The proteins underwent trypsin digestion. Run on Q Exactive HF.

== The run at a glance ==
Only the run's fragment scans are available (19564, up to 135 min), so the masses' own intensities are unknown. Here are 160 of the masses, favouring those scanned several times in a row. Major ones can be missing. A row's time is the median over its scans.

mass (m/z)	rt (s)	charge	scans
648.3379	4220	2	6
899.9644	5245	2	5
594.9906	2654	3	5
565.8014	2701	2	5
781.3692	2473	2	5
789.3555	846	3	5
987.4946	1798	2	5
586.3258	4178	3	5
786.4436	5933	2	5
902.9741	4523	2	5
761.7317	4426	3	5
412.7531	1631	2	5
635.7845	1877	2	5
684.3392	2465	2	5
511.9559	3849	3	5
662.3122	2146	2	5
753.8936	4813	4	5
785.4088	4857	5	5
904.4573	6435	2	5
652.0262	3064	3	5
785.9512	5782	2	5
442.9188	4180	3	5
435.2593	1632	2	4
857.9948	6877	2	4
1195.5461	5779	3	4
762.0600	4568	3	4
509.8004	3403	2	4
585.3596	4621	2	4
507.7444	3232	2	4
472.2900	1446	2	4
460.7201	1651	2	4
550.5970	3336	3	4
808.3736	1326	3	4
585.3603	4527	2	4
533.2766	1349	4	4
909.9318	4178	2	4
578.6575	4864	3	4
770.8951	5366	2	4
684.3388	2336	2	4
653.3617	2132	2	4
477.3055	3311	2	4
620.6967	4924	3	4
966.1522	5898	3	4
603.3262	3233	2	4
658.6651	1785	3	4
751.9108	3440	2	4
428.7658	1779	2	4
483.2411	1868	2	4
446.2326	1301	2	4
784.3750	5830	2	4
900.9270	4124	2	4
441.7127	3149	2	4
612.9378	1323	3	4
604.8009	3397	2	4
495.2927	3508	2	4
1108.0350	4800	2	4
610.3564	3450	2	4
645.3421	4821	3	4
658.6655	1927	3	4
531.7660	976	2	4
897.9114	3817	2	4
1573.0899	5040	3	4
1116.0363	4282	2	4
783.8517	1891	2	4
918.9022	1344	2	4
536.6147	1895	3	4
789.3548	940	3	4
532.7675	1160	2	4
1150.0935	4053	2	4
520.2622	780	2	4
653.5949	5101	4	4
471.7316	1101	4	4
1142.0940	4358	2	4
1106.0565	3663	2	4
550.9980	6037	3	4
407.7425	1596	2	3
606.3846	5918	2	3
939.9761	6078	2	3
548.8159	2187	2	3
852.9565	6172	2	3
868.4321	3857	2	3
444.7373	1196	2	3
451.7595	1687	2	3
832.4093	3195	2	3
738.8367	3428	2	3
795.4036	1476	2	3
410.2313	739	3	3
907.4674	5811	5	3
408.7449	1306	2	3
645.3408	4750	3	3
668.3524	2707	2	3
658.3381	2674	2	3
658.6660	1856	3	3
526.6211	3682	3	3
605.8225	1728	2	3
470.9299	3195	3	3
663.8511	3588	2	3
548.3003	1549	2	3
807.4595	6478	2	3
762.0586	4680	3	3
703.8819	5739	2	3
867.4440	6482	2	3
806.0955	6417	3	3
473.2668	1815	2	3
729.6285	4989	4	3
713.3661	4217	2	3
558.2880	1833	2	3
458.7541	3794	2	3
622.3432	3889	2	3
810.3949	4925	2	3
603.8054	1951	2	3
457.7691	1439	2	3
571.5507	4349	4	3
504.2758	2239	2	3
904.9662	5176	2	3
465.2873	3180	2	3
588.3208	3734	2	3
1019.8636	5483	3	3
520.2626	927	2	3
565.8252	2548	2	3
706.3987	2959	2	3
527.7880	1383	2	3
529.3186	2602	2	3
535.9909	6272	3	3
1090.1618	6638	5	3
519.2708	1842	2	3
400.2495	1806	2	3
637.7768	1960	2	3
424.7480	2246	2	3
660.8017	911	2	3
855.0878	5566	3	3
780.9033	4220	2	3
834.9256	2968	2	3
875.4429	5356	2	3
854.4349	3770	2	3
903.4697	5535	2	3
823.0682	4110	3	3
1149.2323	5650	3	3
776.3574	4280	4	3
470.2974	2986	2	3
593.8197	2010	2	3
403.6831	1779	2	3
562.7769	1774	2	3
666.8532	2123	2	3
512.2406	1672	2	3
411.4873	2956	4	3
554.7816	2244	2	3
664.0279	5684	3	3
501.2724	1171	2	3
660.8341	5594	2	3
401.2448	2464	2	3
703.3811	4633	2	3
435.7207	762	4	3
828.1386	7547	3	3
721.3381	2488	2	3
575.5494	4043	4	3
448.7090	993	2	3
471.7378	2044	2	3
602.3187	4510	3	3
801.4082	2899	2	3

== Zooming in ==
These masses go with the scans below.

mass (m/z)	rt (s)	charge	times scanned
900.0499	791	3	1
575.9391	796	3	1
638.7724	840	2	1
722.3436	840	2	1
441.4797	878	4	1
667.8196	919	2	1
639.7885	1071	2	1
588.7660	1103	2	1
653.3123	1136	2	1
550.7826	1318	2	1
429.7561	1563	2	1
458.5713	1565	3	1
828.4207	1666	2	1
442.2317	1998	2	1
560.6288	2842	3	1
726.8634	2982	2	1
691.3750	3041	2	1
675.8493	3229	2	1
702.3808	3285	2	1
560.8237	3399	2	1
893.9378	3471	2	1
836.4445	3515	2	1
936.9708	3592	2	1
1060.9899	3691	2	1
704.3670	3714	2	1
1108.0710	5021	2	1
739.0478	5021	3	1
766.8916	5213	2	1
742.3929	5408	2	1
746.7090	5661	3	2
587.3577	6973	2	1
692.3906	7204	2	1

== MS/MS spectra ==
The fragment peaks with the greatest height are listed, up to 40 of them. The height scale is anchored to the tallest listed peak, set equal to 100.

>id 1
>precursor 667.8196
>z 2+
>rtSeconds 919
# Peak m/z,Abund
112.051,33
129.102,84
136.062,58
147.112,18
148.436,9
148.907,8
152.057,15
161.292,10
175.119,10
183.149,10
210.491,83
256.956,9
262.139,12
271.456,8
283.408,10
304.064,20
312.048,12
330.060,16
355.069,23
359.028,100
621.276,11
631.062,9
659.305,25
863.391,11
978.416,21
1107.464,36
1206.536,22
Annotated peaks: 129.102: y1-H2O; 147.112: y1; 262.139: y2; 621.276: y5; 659.305: precursor-NH3++; 863.391: y7; 978.416: y8; 1107.464: y9; 1206.536: y10
Shortlist:
1) KVEDELTEEDK (0.99)

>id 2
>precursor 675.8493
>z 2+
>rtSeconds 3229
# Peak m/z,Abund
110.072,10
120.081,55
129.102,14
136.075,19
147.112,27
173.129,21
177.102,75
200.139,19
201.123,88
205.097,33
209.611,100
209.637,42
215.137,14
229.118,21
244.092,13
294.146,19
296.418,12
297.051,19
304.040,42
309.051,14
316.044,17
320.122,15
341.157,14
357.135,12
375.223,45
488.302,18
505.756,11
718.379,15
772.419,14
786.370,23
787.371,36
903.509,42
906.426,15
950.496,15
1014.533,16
Annotated peaks: 120.081: F immonium; 129.102: y1-H2O; 147.112: y1; 177.102: a2; 205.097: b2; 320.122: b3; 375.223: y3; 488.302: y4; 903.509: y8; 1014.533: y9-NH3
Shortlist:
1) GFDQSTNLILDK (0.99)

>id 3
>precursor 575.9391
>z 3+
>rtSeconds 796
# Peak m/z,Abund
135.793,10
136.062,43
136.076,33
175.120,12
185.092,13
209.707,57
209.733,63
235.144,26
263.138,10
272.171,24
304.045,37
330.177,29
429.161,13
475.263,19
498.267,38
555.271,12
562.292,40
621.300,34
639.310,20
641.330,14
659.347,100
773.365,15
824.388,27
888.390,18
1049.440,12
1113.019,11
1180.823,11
Annotated peaks: 175.120: y1; 330.177: y6++; 429.161: int PSED; 475.263: y4; 562.292: y5; 621.300: b6-H2O; 639.310: b6; 641.330: y6-H2O; 659.347: y6
Shortlist:
1) ELTHASPSEDPSQTAR (0.90)

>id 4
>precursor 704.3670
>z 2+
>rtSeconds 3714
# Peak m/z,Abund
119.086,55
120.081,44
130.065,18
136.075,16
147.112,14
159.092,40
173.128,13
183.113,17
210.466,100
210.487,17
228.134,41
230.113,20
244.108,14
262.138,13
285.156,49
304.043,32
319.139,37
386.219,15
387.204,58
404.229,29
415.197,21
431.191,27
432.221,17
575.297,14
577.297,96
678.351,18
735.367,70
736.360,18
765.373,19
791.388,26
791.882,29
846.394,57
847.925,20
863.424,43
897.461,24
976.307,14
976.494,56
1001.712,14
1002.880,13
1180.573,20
Annotated peaks: 120.081: F immonium; 147.112: y1; 228.134: b2; 262.138: y2; 285.156: b3; 319.139: int NGF; 404.229: a4; 415.197: b4-NH3; 431.191: int PFAD; 432.221: b4; 577.297: y5; 678.351: y6; 735.367: y7; 846.394: y8-NH3; 863.424: y8; 976.494: y9
Shortlist:
1) LNGFIQGTPFADK (0.99)

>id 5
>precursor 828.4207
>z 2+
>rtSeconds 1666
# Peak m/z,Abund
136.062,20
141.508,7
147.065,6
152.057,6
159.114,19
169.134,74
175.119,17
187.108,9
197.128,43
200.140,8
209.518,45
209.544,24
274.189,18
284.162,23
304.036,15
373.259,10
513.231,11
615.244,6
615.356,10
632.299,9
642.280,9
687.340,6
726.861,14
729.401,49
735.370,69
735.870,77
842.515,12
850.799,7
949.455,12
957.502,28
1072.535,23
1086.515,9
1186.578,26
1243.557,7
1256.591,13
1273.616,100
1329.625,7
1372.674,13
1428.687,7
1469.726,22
Annotated peaks: 159.114: a2; 169.134: int VP-CO; 175.119: y1; 187.108: b2; 197.128: int VP; 274.189: y2; 284.162: b3; 373.259: y3; 513.231: int PVSND; 615.356: y5; 726.861: y13-NH3++; 729.401: y6; 735.370: y13++; 735.870: y13++ M+1; 957.502: y8; 1072.535: y9; 1186.578: y10; 1256.591: y11-NH3; 1273.616: y11; 1372.674: y12; 1469.726: y13
Shortlist:
1) SVPVSNDEVNNQVVR (0.99)

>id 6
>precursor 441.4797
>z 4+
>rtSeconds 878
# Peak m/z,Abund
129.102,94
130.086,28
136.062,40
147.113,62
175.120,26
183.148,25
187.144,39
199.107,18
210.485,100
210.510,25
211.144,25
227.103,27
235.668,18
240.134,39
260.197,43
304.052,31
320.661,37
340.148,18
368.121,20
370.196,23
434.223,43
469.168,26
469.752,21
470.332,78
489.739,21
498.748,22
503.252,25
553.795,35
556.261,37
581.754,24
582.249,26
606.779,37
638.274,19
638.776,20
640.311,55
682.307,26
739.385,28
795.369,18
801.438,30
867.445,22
Annotated peaks: 129.102: y1-H2O; 130.086: y1-NH3; 147.113: y1; 187.144: y3++; 235.668: y4++; 240.134: b2-NH3; 260.197: y2; 469.168: int HESD; 469.752: y8++; 470.332: y4; 553.795: y10++; 638.776: b12-NH3++; 801.438: y7
Shortlist:
1) QKPESSPAHESDPLIK (0.90)

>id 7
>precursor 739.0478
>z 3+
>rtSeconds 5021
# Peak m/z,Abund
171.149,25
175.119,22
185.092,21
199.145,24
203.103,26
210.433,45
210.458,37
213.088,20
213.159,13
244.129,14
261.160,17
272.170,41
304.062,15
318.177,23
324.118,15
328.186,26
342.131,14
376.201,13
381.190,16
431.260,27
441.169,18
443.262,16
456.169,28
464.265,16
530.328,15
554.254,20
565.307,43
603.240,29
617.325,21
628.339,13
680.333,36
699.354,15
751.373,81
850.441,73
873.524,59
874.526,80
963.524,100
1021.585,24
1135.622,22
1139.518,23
Annotated peaks: 171.149: a2; 175.119: y1; 185.092: int PD-CO; 199.145: b2; 213.088: int PD; 213.159: int LV; 244.129: int TAA; 324.118: int EPD-H2O; 328.186: b3; 342.131: int EPD; 376.201: y3-NH3; 441.169: int PDNN; 456.169: int EPDN; 464.265: y4; 554.254: int PDNNI; 565.307: y5; 680.333: y6; 699.354: b6; 751.373: y7; 850.441: y8; 963.524: y9; 1139.518: b10
Shortlist:
1) VVELEEPDNNILVADTAAFR (0.99)

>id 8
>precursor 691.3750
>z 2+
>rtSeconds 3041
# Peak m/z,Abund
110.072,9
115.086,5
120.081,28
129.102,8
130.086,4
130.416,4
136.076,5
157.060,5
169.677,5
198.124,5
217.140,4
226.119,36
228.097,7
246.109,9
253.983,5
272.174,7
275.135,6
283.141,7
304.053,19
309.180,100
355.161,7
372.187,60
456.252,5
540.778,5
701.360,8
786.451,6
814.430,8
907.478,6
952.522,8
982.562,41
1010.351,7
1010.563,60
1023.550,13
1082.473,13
Annotated peaks: 157.060: b2-H2O; 228.097: b3-H2O; 246.109: b3; 275.135: y3; 283.141: int PQG; 355.161: y4-NH3; 372.187: y4; 456.252: b9++; 701.360: b7; 952.522: y9; 982.562: a10; 1010.563: b10; 1023.550: y10
Shortlist:
1) SSALADRLPVPQGA (0.99)

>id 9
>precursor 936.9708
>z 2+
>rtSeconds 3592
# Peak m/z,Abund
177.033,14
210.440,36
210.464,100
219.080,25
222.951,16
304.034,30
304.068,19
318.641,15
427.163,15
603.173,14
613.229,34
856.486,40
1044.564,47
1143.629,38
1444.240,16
Annotated peaks: 427.163: b4-H2O; 613.229: b6-H2O; 856.486: y8; 1044.564: y10; 1143.629: y11
Shortlist:
1) EPAM[Oxidation]ADVVSTPGLVDSIR (0.60)

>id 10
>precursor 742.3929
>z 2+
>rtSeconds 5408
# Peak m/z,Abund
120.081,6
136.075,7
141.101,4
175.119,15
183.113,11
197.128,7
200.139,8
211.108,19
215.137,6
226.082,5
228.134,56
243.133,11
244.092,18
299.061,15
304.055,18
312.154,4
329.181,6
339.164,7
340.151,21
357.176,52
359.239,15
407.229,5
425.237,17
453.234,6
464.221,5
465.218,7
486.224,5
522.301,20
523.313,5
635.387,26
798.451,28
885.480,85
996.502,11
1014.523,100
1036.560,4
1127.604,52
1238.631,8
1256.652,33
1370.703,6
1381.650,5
Annotated peaks: 136.075: Y immonium; 175.119: y1; 200.139: a2; 211.108: b2-NH3; 215.137: int EL-CO; 226.082: int NE-H2O; 228.134: b2; 243.133: int EL; 244.092: int NE; 329.181: a3; 339.164: b3-H2O; 340.151: b3-NH3; 357.176: b3; 359.239: y3; 453.234: b4-NH3; 522.301: y4; 635.387: y5; 798.451: y6; 885.480: y7; 1014.523: y8; 1127.604: y9; 1238.631: y10-H2O; 1256.652: y10; 1370.703: y11
Shortlist:
1) LNELESYLYALR (0.99)

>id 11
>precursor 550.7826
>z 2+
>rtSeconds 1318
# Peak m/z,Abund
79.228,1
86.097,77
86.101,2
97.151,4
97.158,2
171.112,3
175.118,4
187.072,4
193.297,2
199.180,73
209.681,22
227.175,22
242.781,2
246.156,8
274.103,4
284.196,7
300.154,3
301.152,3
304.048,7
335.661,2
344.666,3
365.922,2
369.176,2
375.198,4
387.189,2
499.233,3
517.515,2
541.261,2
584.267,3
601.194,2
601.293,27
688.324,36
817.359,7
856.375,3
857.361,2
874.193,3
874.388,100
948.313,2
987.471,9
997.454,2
Annotated peaks: 86.097: L/I immonium; 171.112: int LG; 175.118: y1; 187.072: int GE; 199.180: a2; 227.175: b2; 246.156: y2; 274.103: int GES; 284.196: b3; 300.154: int LGE; 301.152: y5++; 335.661: y6-H2O++; 344.666: y6++; 375.198: y3; 387.189: int LGES; 584.267: y5-NH3; 601.293: y5; 688.324: y6; 856.375: y8-H2O; 857.361: y8-NH3; 874.388: y8; 987.471: y9
Shortlist:
1) LLGESPEEAR (0.99)

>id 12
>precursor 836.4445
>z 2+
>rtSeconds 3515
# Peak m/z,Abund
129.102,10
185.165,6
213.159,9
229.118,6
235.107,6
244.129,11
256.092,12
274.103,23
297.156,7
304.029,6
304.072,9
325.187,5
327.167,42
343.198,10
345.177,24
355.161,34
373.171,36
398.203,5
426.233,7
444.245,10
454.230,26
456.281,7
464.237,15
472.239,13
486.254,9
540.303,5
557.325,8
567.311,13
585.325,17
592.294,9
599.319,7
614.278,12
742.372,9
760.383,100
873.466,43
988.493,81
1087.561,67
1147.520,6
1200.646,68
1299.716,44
Annotated peaks: 129.102: y1-H2O; 185.165: int VL-CO; 213.159: int VL; 229.118: int DL; 244.129: y2-H2O; 256.092: b3-H2O; 274.103: b3; 297.156: int PAQ; 343.198: int SGVV; 345.177: y3-H2O; 355.161: b4-H2O; 373.171: b4; 398.203: int PAQT; 444.245: a5; 454.230: b5-H2O; 464.237: y4; 472.239: b5; 557.325: a6; 567.311: b6-H2O; 585.325: b6; 592.294: y5; 614.278: int PAQTTD; 742.372: y7-H2O; 760.383: y7; 873.466: y8; 988.493: y9; 1087.561: y10; 1200.646: y11; 1299.716: y12
Shortlist:
1) ESGVVLVDLPAQTTDK (0.99)

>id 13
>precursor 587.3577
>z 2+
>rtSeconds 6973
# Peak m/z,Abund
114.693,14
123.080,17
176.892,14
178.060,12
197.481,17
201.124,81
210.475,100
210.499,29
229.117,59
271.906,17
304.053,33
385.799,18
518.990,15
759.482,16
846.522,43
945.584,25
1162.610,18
Annotated peaks: 201.124: a2; 229.117: b2; 846.522: y8; 945.584: y9
Shortlist:
1) DLVSSLVSILK (0.60)

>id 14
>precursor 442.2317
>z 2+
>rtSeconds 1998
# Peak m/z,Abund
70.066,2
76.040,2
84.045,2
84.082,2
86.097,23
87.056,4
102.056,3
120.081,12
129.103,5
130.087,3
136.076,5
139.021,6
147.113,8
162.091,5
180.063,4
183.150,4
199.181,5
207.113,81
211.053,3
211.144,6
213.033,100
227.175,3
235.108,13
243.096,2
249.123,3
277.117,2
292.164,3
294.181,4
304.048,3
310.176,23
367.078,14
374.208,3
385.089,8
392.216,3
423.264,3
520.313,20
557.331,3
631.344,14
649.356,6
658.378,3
Annotated peaks: 70.066: P immonium; 84.045: E-H2O immonium; 84.082: K-NH3 immonium; 86.097: L/I immonium; 102.056: E immonium; 120.081: F immonium; 129.103: y1-H2O; 130.087: y1-NH3; 136.076: Y immonium; 147.113: y1; 183.150: int PI-CO; 207.113: a2; 211.144: int PI; 235.108: b2; 249.123: int FE-CO; 277.117: int FE; 292.164: y2-H2O; 310.176: y2; 374.208: int PIY; 423.264: y3; 520.313: y4; 631.344: y5-H2O; 649.356: y5
Shortlist:
1) SFEPIYK (0.99)

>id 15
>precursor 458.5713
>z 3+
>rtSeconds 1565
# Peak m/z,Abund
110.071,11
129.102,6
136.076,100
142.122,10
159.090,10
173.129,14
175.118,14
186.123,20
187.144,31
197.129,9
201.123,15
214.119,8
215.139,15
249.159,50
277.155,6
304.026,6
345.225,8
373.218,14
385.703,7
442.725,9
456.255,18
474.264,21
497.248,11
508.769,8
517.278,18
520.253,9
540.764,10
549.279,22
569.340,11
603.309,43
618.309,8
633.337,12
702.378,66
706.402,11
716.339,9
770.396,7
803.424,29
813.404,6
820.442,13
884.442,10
Annotated peaks: 110.071: H immonium; 136.076: Y immonium; 175.118: y1; 249.159: a2; 277.155: b2; 373.218: y3; 385.703: y6++; 442.725: y7++; 456.255: y4-CH4SO; 517.278: y9-CH4SO++; 520.253: y4; 540.764: b9-H2O++; 549.279: y9++; 569.340: y5-CH4SO; 633.337: y5; 706.402: y6-CH4SO; 770.396: y6; 820.442: y7-CH4SO; 884.442: y7
Shortlist:
1) YINVNHLM[Oxidation]PTR (0.99)

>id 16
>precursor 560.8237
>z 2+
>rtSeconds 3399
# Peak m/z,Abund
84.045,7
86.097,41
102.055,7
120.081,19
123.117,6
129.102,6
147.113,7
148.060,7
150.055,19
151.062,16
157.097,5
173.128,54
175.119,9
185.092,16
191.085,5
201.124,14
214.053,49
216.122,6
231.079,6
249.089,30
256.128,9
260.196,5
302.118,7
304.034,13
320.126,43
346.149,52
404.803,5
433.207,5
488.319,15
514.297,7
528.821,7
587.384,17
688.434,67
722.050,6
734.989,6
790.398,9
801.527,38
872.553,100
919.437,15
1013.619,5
Annotated peaks: 86.097: L/I immonium; 173.128: int TV-CO; 175.119: y1; 185.092: b2-CH4SO; 201.124: int TV; 231.079: b2-H2O; 249.089: b2; 256.128: b3-CH4SO; 302.118: b3-H2O; 320.126: b3; 433.207: b4; 488.319: y4; 528.821: precursor-CH4SO++; 587.384: y5; 688.434: y6; 801.527: y7; 872.553: y8
Shortlist:
1) TM[Oxidation]ALTVSLLR (0.99)

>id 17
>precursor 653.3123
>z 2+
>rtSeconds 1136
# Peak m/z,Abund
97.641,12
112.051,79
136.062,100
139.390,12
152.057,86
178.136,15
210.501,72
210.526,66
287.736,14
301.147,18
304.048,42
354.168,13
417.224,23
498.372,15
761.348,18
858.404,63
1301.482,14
Annotated peaks: 301.147: b3; 417.224: y4; 761.348: y8; 858.404: y9
Shortlist:
1) VSNFPGAESQGGR (0.90)

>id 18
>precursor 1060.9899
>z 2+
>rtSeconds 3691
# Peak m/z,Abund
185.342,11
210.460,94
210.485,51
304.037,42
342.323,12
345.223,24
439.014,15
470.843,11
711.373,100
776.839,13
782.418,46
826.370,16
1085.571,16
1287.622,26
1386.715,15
Annotated peaks: 345.223: y3; 711.373: y7; 782.418: y8; 1085.571: y11; 1287.622: y13; 1386.715: y14
Shortlist:
1) FVEDDEVSDGFVAPPGDAVR (0.90)

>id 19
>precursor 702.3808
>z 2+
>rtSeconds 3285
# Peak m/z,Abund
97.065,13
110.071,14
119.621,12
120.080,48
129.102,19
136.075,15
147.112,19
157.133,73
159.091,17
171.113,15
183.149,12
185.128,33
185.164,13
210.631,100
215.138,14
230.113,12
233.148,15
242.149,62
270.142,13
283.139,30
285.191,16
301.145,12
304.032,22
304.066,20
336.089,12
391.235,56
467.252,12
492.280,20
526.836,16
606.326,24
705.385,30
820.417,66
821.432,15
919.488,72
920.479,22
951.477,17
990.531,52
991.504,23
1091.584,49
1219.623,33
Annotated peaks: 120.080: F immonium; 129.102: y1-H2O; 147.112: y1; 157.133: a2; 171.113: int LG; 185.128: b2; 230.113: int GAT; 242.149: b3; 391.235: y3; 467.252: b6-H2O; 492.280: y4; 606.326: y5; 705.385: y6; 820.417: y7; 919.488: y8; 990.531: y9; 1091.584: y10; 1219.623: y12
Shortlist:
1) ALGATAVDVNTPFK (0.99)

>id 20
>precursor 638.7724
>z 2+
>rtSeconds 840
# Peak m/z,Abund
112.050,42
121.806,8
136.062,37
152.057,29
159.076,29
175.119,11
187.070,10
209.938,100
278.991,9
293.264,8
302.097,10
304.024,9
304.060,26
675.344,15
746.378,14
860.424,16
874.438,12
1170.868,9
Annotated peaks: 159.076: a2; 175.119: y1; 187.070: b2; 302.097: b3; 675.344: y6; 746.378: y7; 860.424: y9
Shortlist:
1) DADDGGASQDGLR (0.99)

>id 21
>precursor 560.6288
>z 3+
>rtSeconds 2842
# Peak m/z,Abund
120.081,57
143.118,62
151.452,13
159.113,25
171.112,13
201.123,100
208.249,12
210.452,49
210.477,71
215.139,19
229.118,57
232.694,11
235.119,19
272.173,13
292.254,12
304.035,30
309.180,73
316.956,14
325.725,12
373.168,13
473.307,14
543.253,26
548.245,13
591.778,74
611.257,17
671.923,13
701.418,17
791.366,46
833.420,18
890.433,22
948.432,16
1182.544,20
Annotated peaks: 120.081: F immonium; 143.118: a2; 171.112: b2; 543.253: y9++; 591.778: y10++; 611.257: int PHDNF; 833.420: y7; 948.432: y8; 1182.544: y10
Shortlist:
1) AVLTIPHDNFPEAQK (0.90)

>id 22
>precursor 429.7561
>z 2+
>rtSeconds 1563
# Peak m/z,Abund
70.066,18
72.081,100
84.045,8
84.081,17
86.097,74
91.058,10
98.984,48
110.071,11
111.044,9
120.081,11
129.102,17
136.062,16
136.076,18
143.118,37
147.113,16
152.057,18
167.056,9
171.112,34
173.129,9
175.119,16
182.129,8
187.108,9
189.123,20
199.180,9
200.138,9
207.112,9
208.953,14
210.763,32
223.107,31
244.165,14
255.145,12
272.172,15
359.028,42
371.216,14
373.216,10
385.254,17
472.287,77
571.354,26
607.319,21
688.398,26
Annotated peaks: 70.066: P immonium; 72.081: V immonium; 86.097: L/I immonium; 175.119: y1; 187.108: b2; 255.145: y2-NH3; 272.172: y2; 371.216: y7-H2O++; 385.254: y3; 472.287: y4; 571.354: y5
Shortlist:
1) VSTVSLPR (0.99)

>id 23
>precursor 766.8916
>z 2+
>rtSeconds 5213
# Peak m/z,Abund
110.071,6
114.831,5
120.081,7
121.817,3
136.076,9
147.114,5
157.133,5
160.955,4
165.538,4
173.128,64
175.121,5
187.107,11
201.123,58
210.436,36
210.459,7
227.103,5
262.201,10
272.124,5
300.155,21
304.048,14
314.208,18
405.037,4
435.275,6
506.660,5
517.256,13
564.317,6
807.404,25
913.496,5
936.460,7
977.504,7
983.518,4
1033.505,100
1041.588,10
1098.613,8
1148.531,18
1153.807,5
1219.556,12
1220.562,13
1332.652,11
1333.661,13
Annotated peaks: 120.081: F immonium; 173.128: a2; 175.121: y1; 201.123: b2; 227.103: int PE; 300.155: int LAD; 314.208: b3; 435.275: y3; 517.256: y8++; 564.317: y4; 807.404: y6; 936.460: y7; 1033.505: y8; 1148.531: y9; 1219.556: y10; 1220.562: y10 M+1; 1332.652: y11; 1333.661: y11 M+1
Shortlist:
1) TVLADPEGWELFR (0.99)

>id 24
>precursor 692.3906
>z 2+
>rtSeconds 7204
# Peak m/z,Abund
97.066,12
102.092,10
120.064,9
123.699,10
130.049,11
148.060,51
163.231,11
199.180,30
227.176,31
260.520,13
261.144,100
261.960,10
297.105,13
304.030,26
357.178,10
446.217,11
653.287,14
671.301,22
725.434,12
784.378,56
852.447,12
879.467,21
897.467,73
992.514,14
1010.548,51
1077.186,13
Annotated peaks: 130.049: y1-H2O; 148.060: y1; 199.180: int IL-CO; 227.176: int IL; 261.144: y2; 357.178: b4; 653.287: b7-H2O; 671.301: b7; 784.378: b8; 879.467: b9-H2O; 897.467: b9; 1010.548: b10
Shortlist:
1) IGDAAQDILLLLE (0.99)

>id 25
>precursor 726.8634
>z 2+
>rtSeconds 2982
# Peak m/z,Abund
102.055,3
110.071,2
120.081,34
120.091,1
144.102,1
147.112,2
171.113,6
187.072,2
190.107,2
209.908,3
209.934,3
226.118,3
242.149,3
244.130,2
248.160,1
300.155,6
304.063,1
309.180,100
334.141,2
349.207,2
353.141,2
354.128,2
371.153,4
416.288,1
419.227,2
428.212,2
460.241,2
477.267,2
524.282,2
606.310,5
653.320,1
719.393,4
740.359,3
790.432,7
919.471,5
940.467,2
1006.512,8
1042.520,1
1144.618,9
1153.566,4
Annotated peaks: 102.055: E immonium; 120.081: F immonium; 147.112: y1; 171.113: b2; 248.160: y2; 300.155: b3; 334.141: int GEF; 349.207: y3; 460.241: y8++; 477.267: y4; 606.310: y5; 719.393: y6; 790.432: y7; 919.471: y8; 1006.512: y9; 1153.566: y10
Shortlist:
1) LGEFSEAIEQTTK (0.99)

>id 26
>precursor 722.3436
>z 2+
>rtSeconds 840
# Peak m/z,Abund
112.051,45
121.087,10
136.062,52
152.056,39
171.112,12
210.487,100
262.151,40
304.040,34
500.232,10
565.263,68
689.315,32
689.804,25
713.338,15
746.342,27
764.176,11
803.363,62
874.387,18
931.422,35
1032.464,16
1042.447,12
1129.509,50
Annotated peaks: 171.112: b2; 262.151: y2; 565.263: y13++; 689.315: y7; 713.338: precursor-H2O++; 746.342: y8; 803.363: y9; 874.387: y10; 931.422: y11; 1032.464: y12; 1129.509: y13
Shortlist:
1) LGGSPTGAGGPGTGDSR (0.99)

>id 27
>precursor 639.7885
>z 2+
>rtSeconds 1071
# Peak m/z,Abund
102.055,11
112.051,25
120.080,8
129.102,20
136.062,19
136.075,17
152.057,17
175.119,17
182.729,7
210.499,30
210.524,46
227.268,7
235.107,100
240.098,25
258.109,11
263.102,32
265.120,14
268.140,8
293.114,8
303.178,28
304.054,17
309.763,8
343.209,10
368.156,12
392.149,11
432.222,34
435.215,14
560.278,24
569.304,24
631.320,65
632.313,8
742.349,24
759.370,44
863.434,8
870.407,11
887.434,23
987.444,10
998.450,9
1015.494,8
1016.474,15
Annotated peaks: 102.055: E immonium; 120.080: F immonium; 175.119: y1; 235.107: a2; 240.098: int EQ-H2O; 258.109: int EQ; 263.102: b2; 303.178: y2; 392.149: b3; 432.222: y3; 435.215: y7-H2O++; 560.278: y4; 631.320: y5; 742.349: y6-NH3; 759.370: y6; 870.407: y7-NH3; 887.434: y7; 1016.474: y8
Shortlist:
1) DFEQQAQEQR (0.99)

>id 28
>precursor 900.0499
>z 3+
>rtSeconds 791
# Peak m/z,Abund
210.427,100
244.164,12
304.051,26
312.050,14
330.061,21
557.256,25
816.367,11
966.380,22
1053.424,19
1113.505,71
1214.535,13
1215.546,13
Annotated peaks: 244.164: y2; 557.256: y10++; 816.367: y7; 966.380: b9; 1053.424: b10; 1113.505: y10; 1214.535: y11; 1215.546: y11 M+1
Shortlist:
1) AQGHDQEEASQSSETPAEENAEEPK (0.90)

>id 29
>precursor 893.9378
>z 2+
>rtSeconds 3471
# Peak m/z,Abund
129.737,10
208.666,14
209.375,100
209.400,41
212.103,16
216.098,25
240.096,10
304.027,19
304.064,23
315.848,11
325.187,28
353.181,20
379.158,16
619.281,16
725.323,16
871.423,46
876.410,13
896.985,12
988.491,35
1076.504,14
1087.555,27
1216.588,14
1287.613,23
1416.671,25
Annotated peaks: 240.096: b3-H2O; 353.181: b4-H2O; 988.491: y8; 1087.555: y9; 1216.588: y10; 1416.671: y12
Shortlist:
1) EAGLEAEVLQQDDIEK (0.90)

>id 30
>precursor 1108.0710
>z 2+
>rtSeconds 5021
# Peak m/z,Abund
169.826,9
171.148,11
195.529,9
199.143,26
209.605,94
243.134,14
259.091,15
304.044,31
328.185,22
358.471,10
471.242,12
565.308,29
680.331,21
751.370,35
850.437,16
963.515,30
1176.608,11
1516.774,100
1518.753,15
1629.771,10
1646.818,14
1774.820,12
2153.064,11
The same neutral mass as scan 7, at another charge and at about the same time. Recurring here: that scan's b2, b3, y5, y6, y7, y8 and y9.
Annotated peaks: 171.148: a2; 199.143: b2; 243.134: int EL; 259.091: int EE; 328.185: b3; 471.242: int VELE; 565.308: y5; 680.331: y6; 751.370: y7; 850.437: y8; 963.515: y9; 1516.774: y14; 1518.753: b14-NH3
Shortlist:
1) VVELEEPDNNILVADTAAFR (0.90)

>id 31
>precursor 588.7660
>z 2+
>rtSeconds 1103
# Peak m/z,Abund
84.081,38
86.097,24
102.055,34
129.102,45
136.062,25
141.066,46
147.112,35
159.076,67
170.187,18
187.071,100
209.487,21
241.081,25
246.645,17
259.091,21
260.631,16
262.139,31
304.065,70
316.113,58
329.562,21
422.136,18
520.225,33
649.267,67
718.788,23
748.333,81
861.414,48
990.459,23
Annotated peaks: 84.081: K-NH3 immonium; 86.097: L/I immonium; 102.055: E immonium; 129.102: y1-H2O; 147.112: y1; 159.076: a2; 187.071: b2; 241.081: int EE-H2O; 259.091: int EE; 262.139: y2; 316.113: b3; 520.225: y4; 649.267: y5; 748.333: y6; 861.414: y7; 990.459: y8
Shortlist:
1) GEELVEEEDK (0.99)

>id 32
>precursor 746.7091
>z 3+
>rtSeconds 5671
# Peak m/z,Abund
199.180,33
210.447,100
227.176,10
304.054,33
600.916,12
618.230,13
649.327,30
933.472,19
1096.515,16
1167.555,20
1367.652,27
Annotated peaks: 199.180: a2; 227.176: b2; 649.327: y5; 933.472: y7; 1096.515: y8; 1167.555: y9; 1367.652: y11
Shortlist:
1) LLDDDSLVTVAYHFPFETR (0.90)

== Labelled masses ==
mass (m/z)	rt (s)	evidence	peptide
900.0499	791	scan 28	AQGHDQEEASQSSETPAEENAEEPK
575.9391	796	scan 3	ELTHASPSEDPSQTAR
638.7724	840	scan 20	DADDGGASQDGLR
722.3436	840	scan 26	LGGSPTGAGGPGTGDSR
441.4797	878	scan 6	QKPESSPAHESDPLIK
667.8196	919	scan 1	KVEDELTEEDK
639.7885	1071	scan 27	DFEQQAQEQR
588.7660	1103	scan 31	GEELVEEEDK
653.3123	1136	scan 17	VSNFPGAESQGGR
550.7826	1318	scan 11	LLGESPEEAR
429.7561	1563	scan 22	VSTVSLPR
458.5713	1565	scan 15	YINVNHLM[Oxidation]PTR
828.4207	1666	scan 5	SVPVSNDEVNNQVVR
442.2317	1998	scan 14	SFEPIYK
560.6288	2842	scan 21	AVLTIPHDNFPEAQK
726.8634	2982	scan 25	LGEFSEAIEQTTK
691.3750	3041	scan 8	SSALADRLPVPQGA
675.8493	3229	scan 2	GFDQSTNLILDK
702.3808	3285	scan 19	ALGATAVDVNTPFK
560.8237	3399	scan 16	TM[Oxidation]ALTVSLLR
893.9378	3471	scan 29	EAGLEAEVLQQDDIEK
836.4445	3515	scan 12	ESGVVLVDLPAQTTDK
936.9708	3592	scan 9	EPAM[Oxidation]ADVVSTPGLVDSIR (uncertain)
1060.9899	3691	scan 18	FVEDDEVSDGFVAPPGDAVR
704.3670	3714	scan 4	LNGFIQGTPFADK
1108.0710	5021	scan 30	VVELEEPDNNILVADTAAFR
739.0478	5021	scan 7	VVELEEPDNNILVADTAAFR
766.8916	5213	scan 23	TVLADPEGWELFR
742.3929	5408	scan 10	LNELESYLYALR
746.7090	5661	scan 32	LLDDDSLVTVAYHFPFETR
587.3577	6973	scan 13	DLVSSLVSILK (uncertain)
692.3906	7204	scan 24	IGDAAQDILLLLE